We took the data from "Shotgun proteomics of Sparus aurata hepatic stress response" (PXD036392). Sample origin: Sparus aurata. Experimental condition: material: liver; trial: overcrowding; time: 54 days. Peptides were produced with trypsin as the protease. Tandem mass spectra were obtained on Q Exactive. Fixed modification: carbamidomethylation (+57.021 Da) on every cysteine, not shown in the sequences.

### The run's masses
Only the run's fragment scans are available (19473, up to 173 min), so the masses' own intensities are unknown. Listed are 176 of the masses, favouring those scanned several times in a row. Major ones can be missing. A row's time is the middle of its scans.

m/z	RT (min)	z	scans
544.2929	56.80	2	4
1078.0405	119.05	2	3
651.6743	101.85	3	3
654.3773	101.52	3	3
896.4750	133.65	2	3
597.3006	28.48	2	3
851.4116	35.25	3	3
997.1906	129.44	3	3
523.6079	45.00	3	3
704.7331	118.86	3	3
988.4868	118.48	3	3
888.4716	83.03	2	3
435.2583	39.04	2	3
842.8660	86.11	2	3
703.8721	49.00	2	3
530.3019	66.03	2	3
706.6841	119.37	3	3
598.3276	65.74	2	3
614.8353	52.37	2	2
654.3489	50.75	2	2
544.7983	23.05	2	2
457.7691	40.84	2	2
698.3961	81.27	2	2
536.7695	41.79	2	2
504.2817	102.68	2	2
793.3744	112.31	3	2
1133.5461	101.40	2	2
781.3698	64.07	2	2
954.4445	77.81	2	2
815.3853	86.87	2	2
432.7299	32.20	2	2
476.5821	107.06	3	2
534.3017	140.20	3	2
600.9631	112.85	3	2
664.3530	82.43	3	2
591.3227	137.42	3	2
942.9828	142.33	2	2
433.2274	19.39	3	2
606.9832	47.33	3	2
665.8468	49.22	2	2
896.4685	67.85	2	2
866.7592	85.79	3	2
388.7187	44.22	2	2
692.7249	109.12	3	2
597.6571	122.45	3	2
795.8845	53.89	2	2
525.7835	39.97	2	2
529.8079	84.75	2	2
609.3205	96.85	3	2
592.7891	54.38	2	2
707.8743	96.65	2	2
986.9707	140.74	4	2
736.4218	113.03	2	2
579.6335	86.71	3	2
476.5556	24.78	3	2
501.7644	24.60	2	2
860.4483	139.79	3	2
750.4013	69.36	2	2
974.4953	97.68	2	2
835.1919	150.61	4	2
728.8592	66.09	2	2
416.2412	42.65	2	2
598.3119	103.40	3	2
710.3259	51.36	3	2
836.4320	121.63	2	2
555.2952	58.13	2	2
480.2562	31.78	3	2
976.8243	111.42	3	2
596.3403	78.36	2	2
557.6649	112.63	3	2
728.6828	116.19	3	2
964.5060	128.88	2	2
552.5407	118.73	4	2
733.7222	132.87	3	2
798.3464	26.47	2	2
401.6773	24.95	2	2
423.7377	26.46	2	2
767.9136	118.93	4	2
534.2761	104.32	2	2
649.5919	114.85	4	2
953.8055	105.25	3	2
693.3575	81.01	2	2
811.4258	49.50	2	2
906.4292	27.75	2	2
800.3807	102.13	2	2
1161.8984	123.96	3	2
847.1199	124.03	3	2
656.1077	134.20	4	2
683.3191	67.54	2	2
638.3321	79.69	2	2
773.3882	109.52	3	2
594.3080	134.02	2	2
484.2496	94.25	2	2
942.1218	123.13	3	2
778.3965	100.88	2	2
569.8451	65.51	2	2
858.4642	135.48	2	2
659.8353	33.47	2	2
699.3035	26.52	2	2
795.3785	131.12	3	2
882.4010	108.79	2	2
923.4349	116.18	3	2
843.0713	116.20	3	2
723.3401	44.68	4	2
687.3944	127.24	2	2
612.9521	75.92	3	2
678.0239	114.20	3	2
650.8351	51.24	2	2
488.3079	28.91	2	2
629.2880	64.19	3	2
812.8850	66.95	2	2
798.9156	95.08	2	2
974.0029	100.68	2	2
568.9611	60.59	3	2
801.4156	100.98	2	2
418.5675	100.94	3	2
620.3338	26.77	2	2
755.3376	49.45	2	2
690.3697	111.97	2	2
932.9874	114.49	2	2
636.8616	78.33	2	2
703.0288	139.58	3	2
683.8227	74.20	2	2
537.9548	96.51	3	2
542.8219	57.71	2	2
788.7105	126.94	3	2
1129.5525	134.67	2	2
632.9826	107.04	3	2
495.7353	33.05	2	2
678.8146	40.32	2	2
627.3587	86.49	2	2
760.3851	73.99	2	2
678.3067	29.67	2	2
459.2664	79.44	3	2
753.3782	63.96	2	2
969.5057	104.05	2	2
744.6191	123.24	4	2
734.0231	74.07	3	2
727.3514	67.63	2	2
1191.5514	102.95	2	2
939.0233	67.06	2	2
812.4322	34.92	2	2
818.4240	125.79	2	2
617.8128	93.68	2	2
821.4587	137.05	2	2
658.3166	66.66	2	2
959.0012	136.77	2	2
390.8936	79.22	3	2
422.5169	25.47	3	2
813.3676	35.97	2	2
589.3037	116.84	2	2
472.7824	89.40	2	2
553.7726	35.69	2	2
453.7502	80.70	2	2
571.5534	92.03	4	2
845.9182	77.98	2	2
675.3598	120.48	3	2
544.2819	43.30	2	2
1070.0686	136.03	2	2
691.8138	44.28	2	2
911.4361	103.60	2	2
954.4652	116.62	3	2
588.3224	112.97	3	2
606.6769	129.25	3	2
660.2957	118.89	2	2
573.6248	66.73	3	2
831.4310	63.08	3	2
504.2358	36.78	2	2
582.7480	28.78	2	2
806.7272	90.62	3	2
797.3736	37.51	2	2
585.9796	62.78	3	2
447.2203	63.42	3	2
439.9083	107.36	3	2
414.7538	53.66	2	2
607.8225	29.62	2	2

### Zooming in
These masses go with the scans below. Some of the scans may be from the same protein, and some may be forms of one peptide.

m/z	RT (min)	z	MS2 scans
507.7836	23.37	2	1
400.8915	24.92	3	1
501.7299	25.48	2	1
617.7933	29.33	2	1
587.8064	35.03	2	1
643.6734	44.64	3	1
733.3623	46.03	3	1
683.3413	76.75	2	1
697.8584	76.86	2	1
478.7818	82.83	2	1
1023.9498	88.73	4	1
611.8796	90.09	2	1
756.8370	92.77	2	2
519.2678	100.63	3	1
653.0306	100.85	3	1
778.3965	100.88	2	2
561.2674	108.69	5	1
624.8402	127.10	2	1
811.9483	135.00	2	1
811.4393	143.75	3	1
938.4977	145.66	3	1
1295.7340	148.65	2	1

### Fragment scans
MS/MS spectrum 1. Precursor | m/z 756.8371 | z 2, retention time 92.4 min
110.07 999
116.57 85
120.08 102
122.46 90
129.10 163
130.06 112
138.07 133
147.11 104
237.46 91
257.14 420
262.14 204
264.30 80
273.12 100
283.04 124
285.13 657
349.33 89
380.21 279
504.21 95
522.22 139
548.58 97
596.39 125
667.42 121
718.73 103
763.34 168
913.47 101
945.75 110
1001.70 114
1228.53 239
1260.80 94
Fragment annotation: y1 at 147.11, y2 at 262.14, y4 at 522.22, y10 at 1228.53, b2 at 285.13, b6 at 763.34, y1-H2O at 129.10, y4-H2O at 504.21, b3-H2O at 380.21, a2 at 257.14, immonium H at 110.07, immonium F at 120.08
Rank 1: HFIDSYLDEMDK (90%)
From: Cytochrome P450, family 2, subfamily X, polypeptide 9 (LOC115586055, A0A671VJ39)

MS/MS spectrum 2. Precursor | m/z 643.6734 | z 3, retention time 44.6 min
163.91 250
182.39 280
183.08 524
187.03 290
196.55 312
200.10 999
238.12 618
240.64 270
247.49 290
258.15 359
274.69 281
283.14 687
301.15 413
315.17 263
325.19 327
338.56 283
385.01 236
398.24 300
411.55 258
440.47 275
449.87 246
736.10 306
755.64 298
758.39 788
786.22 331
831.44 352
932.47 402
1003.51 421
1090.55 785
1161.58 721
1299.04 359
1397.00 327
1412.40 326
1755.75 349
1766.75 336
Fragment annotation: y8 at 831.44, y9 at 932.47, y10 at 1003.51, y11 at 1090.55, y12 at 1161.58, y16²⁺ at 758.39, b2 at 200.10, b3 at 301.15, b2-NH3 at 183.08, b3-H2O at 283.14, internal-ASV at 258.15
Rank 1: AQTLPASVASATAESSPGKR (90%)
From: Spectrin beta chain (SPTBN1, A0A671WI59)

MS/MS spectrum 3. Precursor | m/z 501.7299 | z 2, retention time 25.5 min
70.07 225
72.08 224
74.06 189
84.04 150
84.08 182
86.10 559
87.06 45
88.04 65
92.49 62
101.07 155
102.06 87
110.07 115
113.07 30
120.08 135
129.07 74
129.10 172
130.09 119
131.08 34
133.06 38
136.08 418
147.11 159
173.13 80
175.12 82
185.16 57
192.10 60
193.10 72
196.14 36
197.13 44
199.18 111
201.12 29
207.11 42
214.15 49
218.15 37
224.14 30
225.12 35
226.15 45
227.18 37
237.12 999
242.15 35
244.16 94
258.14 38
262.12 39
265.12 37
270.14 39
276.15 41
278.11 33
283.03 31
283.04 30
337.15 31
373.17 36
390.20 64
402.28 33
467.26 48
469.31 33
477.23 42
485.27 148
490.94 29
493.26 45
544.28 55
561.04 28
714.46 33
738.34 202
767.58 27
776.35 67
Fragment annotation: y1 at 147.11, y2 at 276.15, y3 at 390.20, y4 at 477.23, y7 at 738.34, b2 at 265.12, y1-H2O at 129.10, y1-NH3 at 130.09, y2-H2O at 258.14, y3-NH3 at 373.17, a1 at 74.06, a2 at 237.12, internal-GGF at 262.12, internal-YGG at 278.11, immonium E-H2O at 84.04, immonium K-NH3 at 84.08, immonium N at 87.06, immonium E at 102.06, immonium F at 120.08, immonium Y at 136.08
Rank 1: TYGGFSNEK (99%)
From: Heme binding protein 2 (HEBP2, A0A671XDL5)

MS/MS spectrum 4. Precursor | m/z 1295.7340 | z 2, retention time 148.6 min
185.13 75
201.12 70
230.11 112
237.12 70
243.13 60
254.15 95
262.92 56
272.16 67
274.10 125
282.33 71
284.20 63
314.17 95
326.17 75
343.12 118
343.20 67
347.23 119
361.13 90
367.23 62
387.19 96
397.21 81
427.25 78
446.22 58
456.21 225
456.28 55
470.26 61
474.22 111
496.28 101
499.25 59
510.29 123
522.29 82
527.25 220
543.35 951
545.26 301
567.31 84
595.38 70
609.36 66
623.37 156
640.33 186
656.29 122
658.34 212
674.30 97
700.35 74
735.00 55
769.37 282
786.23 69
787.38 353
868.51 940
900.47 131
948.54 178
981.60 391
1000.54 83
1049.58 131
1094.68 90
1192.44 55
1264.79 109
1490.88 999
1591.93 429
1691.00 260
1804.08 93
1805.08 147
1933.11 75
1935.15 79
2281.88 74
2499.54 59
Fragment annotation: y3 at 347.23, y5 at 543.35, y8 at 868.51, y9 at 981.60, y10 at 1094.68, y12 at 1264.79, y14 at 1490.88, y15 at 1591.93, y16 at 1691.00, y17 at 1804.08, b3 at 274.10, b4 at 361.13, b5 at 474.22, b6 at 545.26, b7 at 658.34, b8 at 787.38, b9 at 900.47, b4-H2O at 343.12, b5-H2O at 456.21, b6-H2O at 527.25, b7-H2O at 640.33, b8-H2O at 769.37, a5 at 446.22, internal-IA at 185.13, internal-SI at 201.12, internal-IE at 243.13, internal-ASI-H2O at 254.15, internal-ASI at 272.16, internal-GII at 284.20, internal-AIE at 314.17, internal-PLD at 326.17, internal-ASIA at 343.20, internal-DASI at 387.19, internal-PEGI at 397.21, internal-IAIE at 427.25, internal-PEGII at 510.29, internal-PLDPV at 522.29, internal-PEGIIL at 623.37, y17 isotope at 1805.08
Rank 1: SDASIAIEIVTPEGIILPLDPVSLK (99%)
From: Complement C3-like (LOC115582874, A0A671YQN5)

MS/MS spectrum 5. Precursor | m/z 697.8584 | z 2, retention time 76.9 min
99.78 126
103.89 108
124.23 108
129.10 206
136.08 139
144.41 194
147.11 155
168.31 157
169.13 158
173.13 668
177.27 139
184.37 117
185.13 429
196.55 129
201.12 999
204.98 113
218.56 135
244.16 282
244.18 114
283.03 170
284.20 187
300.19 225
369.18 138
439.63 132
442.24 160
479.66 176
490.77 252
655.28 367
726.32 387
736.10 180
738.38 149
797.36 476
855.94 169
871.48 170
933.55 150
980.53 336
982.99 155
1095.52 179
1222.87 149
Fragment annotation: y1 at 147.11, y5 at 655.28, y6 at 726.32, y7 at 797.36, y10 at 1095.52, b2 at 201.12, b3 at 300.19, y1-H2O at 129.10, a2 at 173.13, internal-LA at 185.13, internal-LVA at 284.20, immonium Y at 136.08
Rank 1: SLVANLAAANCYK (99%)
From: adenosine kinase (ADK, A0A671YU26)

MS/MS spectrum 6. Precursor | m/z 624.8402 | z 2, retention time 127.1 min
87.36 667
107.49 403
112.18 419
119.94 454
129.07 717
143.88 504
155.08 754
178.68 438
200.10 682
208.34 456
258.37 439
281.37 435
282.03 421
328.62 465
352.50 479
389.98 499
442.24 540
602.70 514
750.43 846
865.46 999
Fragment annotation: y5 at 750.43, y6 at 865.46, b2 at 129.07, b3 at 200.10
Rank 1: GAAAIDLLYWR (90%)
From: Reticulon (RTN1, A0A671WDF5)

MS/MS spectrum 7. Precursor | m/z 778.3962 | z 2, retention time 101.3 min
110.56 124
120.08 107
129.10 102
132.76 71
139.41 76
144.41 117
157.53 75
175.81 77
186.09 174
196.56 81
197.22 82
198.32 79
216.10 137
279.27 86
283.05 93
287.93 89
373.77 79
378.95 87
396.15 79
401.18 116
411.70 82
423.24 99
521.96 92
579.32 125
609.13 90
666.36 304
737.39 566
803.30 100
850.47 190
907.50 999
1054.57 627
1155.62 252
Fragment annotation: y3 at 423.24, y5 at 579.32, y6 at 666.36, y7 at 737.39, y8 at 850.47, y9 at 907.50, y10 at 1054.57, y11 at 1155.62, b2 at 186.09, b4 at 401.18, internal-NT at 216.10, immonium F at 120.08
Rank 1: ANNTTFGLASGVFTR (99%)
From: Aldehyde dehydrogenase 9 family, member A1a, tandem duplicate 1 (ALDH9A1, A0A671UY79)

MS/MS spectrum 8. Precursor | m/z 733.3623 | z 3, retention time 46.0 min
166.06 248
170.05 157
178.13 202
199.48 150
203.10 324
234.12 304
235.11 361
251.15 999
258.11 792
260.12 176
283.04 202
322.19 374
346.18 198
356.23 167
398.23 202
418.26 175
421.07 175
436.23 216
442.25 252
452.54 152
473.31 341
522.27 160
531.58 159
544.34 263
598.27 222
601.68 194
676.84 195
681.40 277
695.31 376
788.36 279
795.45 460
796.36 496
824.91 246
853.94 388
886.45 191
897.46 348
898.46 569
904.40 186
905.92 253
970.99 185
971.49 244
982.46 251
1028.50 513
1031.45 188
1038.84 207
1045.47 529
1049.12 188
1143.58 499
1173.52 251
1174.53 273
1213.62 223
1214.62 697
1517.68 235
Fragment annotation: y4 at 473.31, y5 at 544.34, y6 at 681.40, y7 at 795.45, y7²⁺ at 398.23, y15²⁺ at 853.94, y16²⁺ at 897.46, y17²⁺ at 970.99, y18²⁺ at 1028.50, b3 at 258.11, b10 at 1045.47, b11 at 1173.52, b14 at 1517.68, y3-H2O at 356.23, internal-HAVQ at 436.23, y17²⁺ isotope at 971.49, b11 isotope at 1174.53
Rank 1: AADFSGRPQDQMVNHAVQVK (99%)
From: Cytochrome P450, family 2, subfamily X, polypeptide 9 (LOC115586055, A0A671VJ39)

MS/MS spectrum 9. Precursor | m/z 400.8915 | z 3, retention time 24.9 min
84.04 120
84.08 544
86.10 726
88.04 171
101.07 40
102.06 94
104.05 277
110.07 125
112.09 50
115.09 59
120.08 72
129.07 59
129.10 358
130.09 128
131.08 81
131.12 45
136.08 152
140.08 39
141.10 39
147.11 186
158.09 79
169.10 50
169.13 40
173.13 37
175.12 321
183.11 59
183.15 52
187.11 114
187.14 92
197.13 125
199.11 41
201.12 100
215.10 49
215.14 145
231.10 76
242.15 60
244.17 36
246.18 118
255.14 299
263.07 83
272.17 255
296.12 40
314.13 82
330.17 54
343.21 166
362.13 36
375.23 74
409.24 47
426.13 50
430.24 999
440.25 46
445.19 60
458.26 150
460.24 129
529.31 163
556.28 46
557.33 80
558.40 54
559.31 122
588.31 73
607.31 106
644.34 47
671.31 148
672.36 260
Fragment annotation: y1 at 175.12, y2 at 272.17, y3 at 343.21, y4 at 430.24, y5 at 529.31, y6 at 644.34, b4 at 458.26, b5 at 557.33, b6 at 672.36, y1-NH3 at 158.09, y2-NH3 at 255.14, b4-H2O at 440.25, internal-VTE at 330.17, internal-TEVD at 445.19, immonium E-H2O at 84.04, immonium K-NH3 at 84.08, immonium D at 88.04, immonium E at 102.06, immonium R-NH3 at 112.09
Rank 1: KVTEVDVSAPR (99%)
From: Pdgfa associated protein 1a (pdap1a, A0A671ULR3)

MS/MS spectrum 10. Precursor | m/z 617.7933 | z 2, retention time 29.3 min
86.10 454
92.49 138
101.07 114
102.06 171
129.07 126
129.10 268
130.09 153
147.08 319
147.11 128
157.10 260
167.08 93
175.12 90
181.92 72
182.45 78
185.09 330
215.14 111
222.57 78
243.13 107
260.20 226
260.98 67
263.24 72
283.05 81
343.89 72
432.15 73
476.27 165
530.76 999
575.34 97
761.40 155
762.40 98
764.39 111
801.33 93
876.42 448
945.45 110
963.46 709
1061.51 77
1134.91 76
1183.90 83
Fragment annotation: no ion series assigned
Rank 1: unidentified

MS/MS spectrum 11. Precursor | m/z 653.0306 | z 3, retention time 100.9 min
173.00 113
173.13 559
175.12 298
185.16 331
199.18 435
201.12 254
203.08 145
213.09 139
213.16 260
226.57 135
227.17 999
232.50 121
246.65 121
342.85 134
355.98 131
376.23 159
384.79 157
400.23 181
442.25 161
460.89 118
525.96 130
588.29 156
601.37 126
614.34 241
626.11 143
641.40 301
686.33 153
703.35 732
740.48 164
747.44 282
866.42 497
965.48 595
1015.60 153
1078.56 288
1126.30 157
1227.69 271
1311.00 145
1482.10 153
Fragment annotation: y1 at 175.12, y3 at 400.23, y5 at 641.40, y6 at 740.48, y8 at 1015.60, y10 at 1227.69, y10²⁺ at 614.34, b2 at 201.12, a2 at 173.13
Rank 1: TVAMALAAPDQFVLKPQR with an M+1 precursor (90%)
From: Glutathione synthetase (GSS, A0A671UDV2)

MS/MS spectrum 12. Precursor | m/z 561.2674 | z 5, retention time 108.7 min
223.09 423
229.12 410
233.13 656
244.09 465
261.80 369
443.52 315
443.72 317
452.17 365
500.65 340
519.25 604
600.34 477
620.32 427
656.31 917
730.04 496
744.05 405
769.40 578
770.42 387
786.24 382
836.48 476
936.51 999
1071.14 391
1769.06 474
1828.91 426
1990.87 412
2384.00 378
Fragment annotation: y4 at 519.25, y5 at 656.31, y6 at 769.40, b2 at 244.09
Rank 1: DQVSFEDRHMMPYVQAVIHESQR (60%); else other (40%)
From: Cytochrome P450, family 2, subfamily X, polypeptide 9 (LOC115586055, A0A671VJ39), if the peptide is right

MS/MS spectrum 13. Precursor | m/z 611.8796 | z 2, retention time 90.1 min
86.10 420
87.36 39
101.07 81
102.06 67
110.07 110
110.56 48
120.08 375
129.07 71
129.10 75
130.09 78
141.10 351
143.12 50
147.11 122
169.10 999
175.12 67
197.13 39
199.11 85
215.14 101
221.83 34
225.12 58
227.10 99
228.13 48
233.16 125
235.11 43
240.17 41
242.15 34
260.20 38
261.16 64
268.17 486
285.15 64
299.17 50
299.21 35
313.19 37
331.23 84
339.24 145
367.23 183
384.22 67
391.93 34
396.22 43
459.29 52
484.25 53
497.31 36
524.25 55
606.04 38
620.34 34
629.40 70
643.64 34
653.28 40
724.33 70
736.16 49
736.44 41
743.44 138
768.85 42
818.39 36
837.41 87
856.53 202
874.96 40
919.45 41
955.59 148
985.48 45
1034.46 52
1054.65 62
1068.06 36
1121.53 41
Fragment annotation: y1 at 147.11, y2 at 260.20, y3 at 331.23, y4 at 459.29, y6 at 629.40, y7 at 743.44, y8 at 856.53, y9 at 955.59, b2 at 169.10, b3 at 268.17, b4 at 367.23, y1-H2O at 129.10, y1-NH3 at 130.09, a2 at 141.10, a3 at 240.17, a4 at 339.24, internal-IN at 228.13, internal-LQ at 242.15, internal-ING at 285.15, internal-GLQ at 299.17, internal-LQA at 313.19, internal-VING at 384.22, immonium L/I at 86.10, immonium Q at 101.07
Rank 1: PAVVINGLQALK (99%)
From: Cytochrome P450, family 2, subfamily X, polypeptide 9 (LOC115586055, A0A671VJ39)

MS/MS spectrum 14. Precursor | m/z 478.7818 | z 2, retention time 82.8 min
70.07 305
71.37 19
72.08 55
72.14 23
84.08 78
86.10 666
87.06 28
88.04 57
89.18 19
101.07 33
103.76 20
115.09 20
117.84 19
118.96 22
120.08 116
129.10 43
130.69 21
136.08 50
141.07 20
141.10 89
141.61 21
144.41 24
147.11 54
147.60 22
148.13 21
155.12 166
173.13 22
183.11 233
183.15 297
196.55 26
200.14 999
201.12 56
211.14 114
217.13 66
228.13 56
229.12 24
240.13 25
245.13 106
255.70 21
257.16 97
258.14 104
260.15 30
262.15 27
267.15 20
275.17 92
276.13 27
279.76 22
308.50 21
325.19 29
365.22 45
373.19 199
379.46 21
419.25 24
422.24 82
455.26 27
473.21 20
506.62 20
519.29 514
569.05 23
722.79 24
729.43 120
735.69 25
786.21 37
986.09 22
Fragment annotation: y1 at 147.11, y2 at 275.17, y3 at 422.24, y4 at 519.29, y4²⁺ at 260.15, y6 at 729.43, y6²⁺ at 365.22, b2 at 228.13, b3 at 325.19, y1-H2O at 129.10, y2-H2O at 257.16, y2-NH3 at 258.14, a1 at 87.06, a2 at 200.14, internal-LP-CO at 183.15, internal-LP at 211.14, internal-PF-CO at 217.13, internal-PF at 245.13, internal-FQ at 276.13, internal-PFQ at 373.19, internal-PLPF at 455.26, immonium P at 70.07, immonium K-NH3 at 84.08, immonium L/I at 86.10, immonium Q at 101.07, immonium F at 120.08
Rank 1: NLPLPFQK (99%)
From: Cytochrome P450, family 2, subfamily X, polypeptide 9 (LOC115586055, A0A671VJ39)

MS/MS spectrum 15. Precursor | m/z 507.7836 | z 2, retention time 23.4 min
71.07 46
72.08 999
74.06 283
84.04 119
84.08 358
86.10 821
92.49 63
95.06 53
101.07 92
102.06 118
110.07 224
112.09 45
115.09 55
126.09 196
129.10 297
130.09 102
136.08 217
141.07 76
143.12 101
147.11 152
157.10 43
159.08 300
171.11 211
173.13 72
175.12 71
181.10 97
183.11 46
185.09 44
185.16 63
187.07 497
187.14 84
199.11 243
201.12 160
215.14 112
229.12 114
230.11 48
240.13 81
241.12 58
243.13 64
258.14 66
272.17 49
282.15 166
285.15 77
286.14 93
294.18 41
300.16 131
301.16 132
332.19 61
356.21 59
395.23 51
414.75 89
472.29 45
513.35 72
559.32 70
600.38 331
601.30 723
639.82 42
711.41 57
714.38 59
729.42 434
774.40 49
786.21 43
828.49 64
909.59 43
Fragment annotation: y1 at 147.11, y4 at 513.35, y5 at 600.38, y6 at 729.42, y7 at 828.49, y7²⁺ at 414.75, b2 at 187.07, b3 at 286.14, y1-H2O at 129.10, y1-NH3 at 130.09, y6-H2O at 711.41, y6-H2O²⁺ at 356.21, a2 at 159.08, a3 at 258.14, internal-AV-CO at 143.12, internal-AV at 171.11, internal-SI-CO at 173.13, internal-SI-H2O at 183.11, internal-SI at 201.12, internal-VE at 229.12, internal-AVE-H2O at 282.15, internal-AVE at 300.16, immonium V at 72.08, immonium E-H2O at 84.04, immonium K-NH3 at 84.08, immonium L/I at 86.10, immonium E at 102.06, immonium R-NH3 at 112.09
Rank 1: DAVESIRPK (99%)
From: NADH dehydrogenase [ubiquinone] 1 beta subcomplex subunit 10 (NDUFB10, A0A0F6MWZ7)

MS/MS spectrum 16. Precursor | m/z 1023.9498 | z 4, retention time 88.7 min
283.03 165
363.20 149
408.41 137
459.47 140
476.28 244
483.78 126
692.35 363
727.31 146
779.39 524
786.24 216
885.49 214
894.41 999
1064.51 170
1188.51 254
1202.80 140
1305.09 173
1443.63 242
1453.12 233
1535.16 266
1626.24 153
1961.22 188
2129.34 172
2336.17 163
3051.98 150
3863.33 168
Fragment annotation: y3 at 363.20, y4 at 476.28, y6 at 692.35, y7 at 779.39, y8 at 894.41, y10 at 1188.51, b18²⁺ at 1064.51, b6-H2O at 727.31, b25-H2O²⁺ at 1443.63
Rank 1: EMENQLADRNEESLQLARSEEDDNSYMDSSEITSR with an M+1 precursor (55%); else other (45%)
From: Complement C3-like (LOC115582874, A0A671YQN5), if the peptide is right

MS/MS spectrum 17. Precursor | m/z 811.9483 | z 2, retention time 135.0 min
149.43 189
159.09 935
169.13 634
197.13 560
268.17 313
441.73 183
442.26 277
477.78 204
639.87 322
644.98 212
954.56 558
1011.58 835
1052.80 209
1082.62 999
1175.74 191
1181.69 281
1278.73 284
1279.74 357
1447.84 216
Fragment annotation: y8 at 954.56, y8²⁺ at 477.78, y9 at 1011.58, y10 at 1082.62, y11 at 1181.69, y12 at 1278.73, y12²⁺ at 639.87, internal-PV-CO at 169.13, internal-PV at 197.13, internal-PVA at 268.17, immonium W at 159.09, y12 isotope at 1279.74
Rank 1: ASWPVAGPVDEILIR (90%)
From: Leucine--tRNA ligase, cytoplasmic (LARS1, A0A671UWT6)

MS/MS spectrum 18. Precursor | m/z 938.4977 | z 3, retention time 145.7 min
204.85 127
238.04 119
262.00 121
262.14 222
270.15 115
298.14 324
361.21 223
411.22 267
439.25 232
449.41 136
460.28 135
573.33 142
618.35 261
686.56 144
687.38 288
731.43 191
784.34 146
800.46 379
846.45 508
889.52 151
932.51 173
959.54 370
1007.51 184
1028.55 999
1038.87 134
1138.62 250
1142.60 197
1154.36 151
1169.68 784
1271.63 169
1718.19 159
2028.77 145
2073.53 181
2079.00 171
Fragment annotation: y2 at 262.14, y3 at 361.21, y4 at 460.28, y6 at 618.35, y7 at 731.43, y8 at 846.45, y9 at 959.54, y11 at 1169.68, b11 at 1138.62, b10-H2O at 1007.51, internal-TPA at 270.15, internal-PAE at 298.14, internal-PAEL at 411.22, internal-PLLD at 439.25
Rank 1: KTPAELSPNSLFGMGNPLLDISAVVDK (90%)
From: adenosine kinase (ADK, A0A671YU26)
Apparently also in the isolation window: LGDPAEFAHMVTSLAENPMINGEVIR (3+, m/z 937.80): y5 at 573.33, y6 at 687.38, y7 at 800.46, y9 at 1028.55, y10 at 1142.60

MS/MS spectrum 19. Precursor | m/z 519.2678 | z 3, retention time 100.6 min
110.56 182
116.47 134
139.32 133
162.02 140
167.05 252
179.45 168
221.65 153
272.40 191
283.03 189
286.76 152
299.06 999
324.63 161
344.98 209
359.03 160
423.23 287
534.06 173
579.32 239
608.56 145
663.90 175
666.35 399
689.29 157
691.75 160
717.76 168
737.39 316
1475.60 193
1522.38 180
The same neutral mass as scan 7, in a different charge state. Recurring here: that scan's y3, y5, y6 and y7.
Fragment annotation: y3 at 423.23, y5 at 579.32, y6 at 666.35, y7 at 737.39, b7-NH3 at 689.29
Rank 1: ANNTTFGLASGVFTR (90%)
From: Aldehyde dehydrogenase 9 family, member A1a, tandem duplicate 1 (ALDH9A1, A0A671UY79)

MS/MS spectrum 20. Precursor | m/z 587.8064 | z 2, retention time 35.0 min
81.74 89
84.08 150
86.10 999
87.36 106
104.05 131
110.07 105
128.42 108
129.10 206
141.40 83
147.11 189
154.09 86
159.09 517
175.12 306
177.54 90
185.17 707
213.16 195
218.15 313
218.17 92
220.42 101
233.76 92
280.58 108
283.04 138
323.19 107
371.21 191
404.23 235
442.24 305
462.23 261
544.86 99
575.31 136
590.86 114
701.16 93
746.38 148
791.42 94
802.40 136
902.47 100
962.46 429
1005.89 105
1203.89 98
Fragment annotation: y1 at 175.12, y4 at 462.23, y5 at 575.31, y7 at 746.38, y9 at 962.46, b2 at 213.16, a2 at 185.17, immonium L/I at 86.10
Rank 1: LVTDGNISAER (99%)
From: Spectrin beta chain (SPTBN1, A0A671WI59)

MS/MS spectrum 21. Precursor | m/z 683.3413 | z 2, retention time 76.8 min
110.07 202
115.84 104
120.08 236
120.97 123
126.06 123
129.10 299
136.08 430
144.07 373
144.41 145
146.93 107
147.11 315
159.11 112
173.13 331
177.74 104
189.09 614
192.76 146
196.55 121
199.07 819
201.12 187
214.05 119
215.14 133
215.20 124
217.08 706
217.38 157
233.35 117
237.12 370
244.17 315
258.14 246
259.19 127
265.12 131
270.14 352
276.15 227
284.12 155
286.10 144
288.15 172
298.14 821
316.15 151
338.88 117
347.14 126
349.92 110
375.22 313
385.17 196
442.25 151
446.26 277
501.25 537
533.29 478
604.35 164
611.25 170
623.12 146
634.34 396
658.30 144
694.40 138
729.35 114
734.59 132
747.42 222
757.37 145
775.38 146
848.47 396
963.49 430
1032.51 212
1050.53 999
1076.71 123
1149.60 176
Fragment annotation: y1 at 147.11, y2 at 276.15, y3 at 375.22, y4 at 446.26, y5 at 533.29, y6 at 634.34, y7 at 747.42, y8 at 848.47, y9 at 963.49, y10 at 1050.53, y11 at 1149.60, b2 at 217.08, b3 at 316.15, y1-H2O at 129.10, y2-H2O at 258.14, y10-H2O at 1032.51, b2-H2O at 199.07, b3-H2O at 298.14, b4-H2O at 385.17, a2 at 189.09, a3 at 288.15, internal-TV-CO at 173.13, internal-TV at 201.12, internal-TL at 215.14
Rank 1: DTVSDTLTSAVEK (99%)
From: Perilipin (PLIN2, A0A671YVB0)

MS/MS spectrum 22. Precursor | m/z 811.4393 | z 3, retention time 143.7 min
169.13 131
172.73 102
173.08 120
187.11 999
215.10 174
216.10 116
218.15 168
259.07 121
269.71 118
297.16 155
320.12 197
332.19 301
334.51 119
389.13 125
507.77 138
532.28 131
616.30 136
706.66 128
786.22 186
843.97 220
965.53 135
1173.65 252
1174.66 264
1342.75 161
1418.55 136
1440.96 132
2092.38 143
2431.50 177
Fragment annotation: y2 at 218.15, y3 at 332.19, y10 at 1173.65, y16²⁺ at 843.97, b2 at 215.10, a2 at 187.11, internal-DGF at 320.12, internal-PEFIE at 616.30, y10 isotope at 1174.66
Rank 1: DVDGFLVGGASLKPEFIEIINAK (60%); else other (40%)
From: Triosephosphate isomerase (TPI1, A0A671Y7U2), if the peptide is right

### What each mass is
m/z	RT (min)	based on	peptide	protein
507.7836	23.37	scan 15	DAVESIRPK	NDUFB10
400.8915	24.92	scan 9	KVTEVDVSAPR	pdap1a
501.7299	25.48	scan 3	TYGGFSNEK	HEBP2
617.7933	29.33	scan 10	unassigned	-
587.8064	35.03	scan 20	LVTDGNISAER	SPTBN1
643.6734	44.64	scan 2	AQTLPASVASATAESSPGKR	SPTBN1
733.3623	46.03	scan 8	AADFSGRPQDQMVNHAVQVK	Cytochrome P450, family 2, subfamily X, polypeptide 9 (A0A671VJ39)
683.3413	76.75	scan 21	DTVSDTLTSAVEK	PLIN2
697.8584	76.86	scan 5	SLVANLAAANCYK	ADK
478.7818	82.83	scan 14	NLPLPFQK	Cytochrome P450, family 2, subfamily X, polypeptide 9 (A0A671VJ39)
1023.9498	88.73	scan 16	EMENQLADRNEESLQLARSEEDDNSYMDSSEITSR with an M+1 precursor (uncertain)	Complement C3-like (A0A671YQN5), if the peptide is right
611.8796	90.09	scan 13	PAVVINGLQALK	Cytochrome P450, family 2, subfamily X, polypeptide 9 (A0A671VJ39)
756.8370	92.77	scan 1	HFIDSYLDEMDK	Cytochrome P450, family 2, subfamily X, polypeptide 9 (A0A671VJ39)
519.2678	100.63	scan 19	ANNTTFGLASGVFTR	ALDH9A1
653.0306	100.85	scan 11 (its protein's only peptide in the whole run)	TVAMALAAPDQFVLKPQR with an M+1 precursor	GSS (rests on one peptide)
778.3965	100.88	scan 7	ANNTTFGLASGVFTR	ALDH9A1
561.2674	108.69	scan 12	DQVSFEDRHMMPYVQAVIHESQR (uncertain)	Cytochrome P450, family 2, subfamily X, polypeptide 9 (A0A671VJ39), if the peptide is right
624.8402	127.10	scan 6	GAAAIDLLYWR	RTN1
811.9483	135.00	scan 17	ASWPVAGPVDEILIR	LARS1
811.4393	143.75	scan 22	DVDGFLVGGASLKPEFIEIINAK (uncertain)	TPI1, if the peptide is right
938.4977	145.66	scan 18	KTPAELSPNSLFGMGNPLLDISAVVDK	ADK
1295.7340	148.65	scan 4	SDASIAIEIVTPEGIILPLDPVSLK	Complement C3-like (A0A671YQN5)

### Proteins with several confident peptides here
- Scans 1, 8, 13 and 14: 4 peptides of Cytochrome P450, family 2, subfamily X, polypeptide 9 (LOC115586055, A0A671VJ39). These scans cover residues 72-83, 90-109, 231-238 and 268-279 of its 494 residues. Scan 12 may belong here too.
- Scans 2 and 20: 2 peptides of Spectrin beta chain (SPTBN1, A0A671WI59). These scans cover residues 1263-1273 and 2340-2359 of its 2374 residues.
- Scans 5 and 18: 2 peptides of adenosine kinase (ADK, A0A671YU26). These scans cover residues 25-51 and 159-171 of its 405 residues.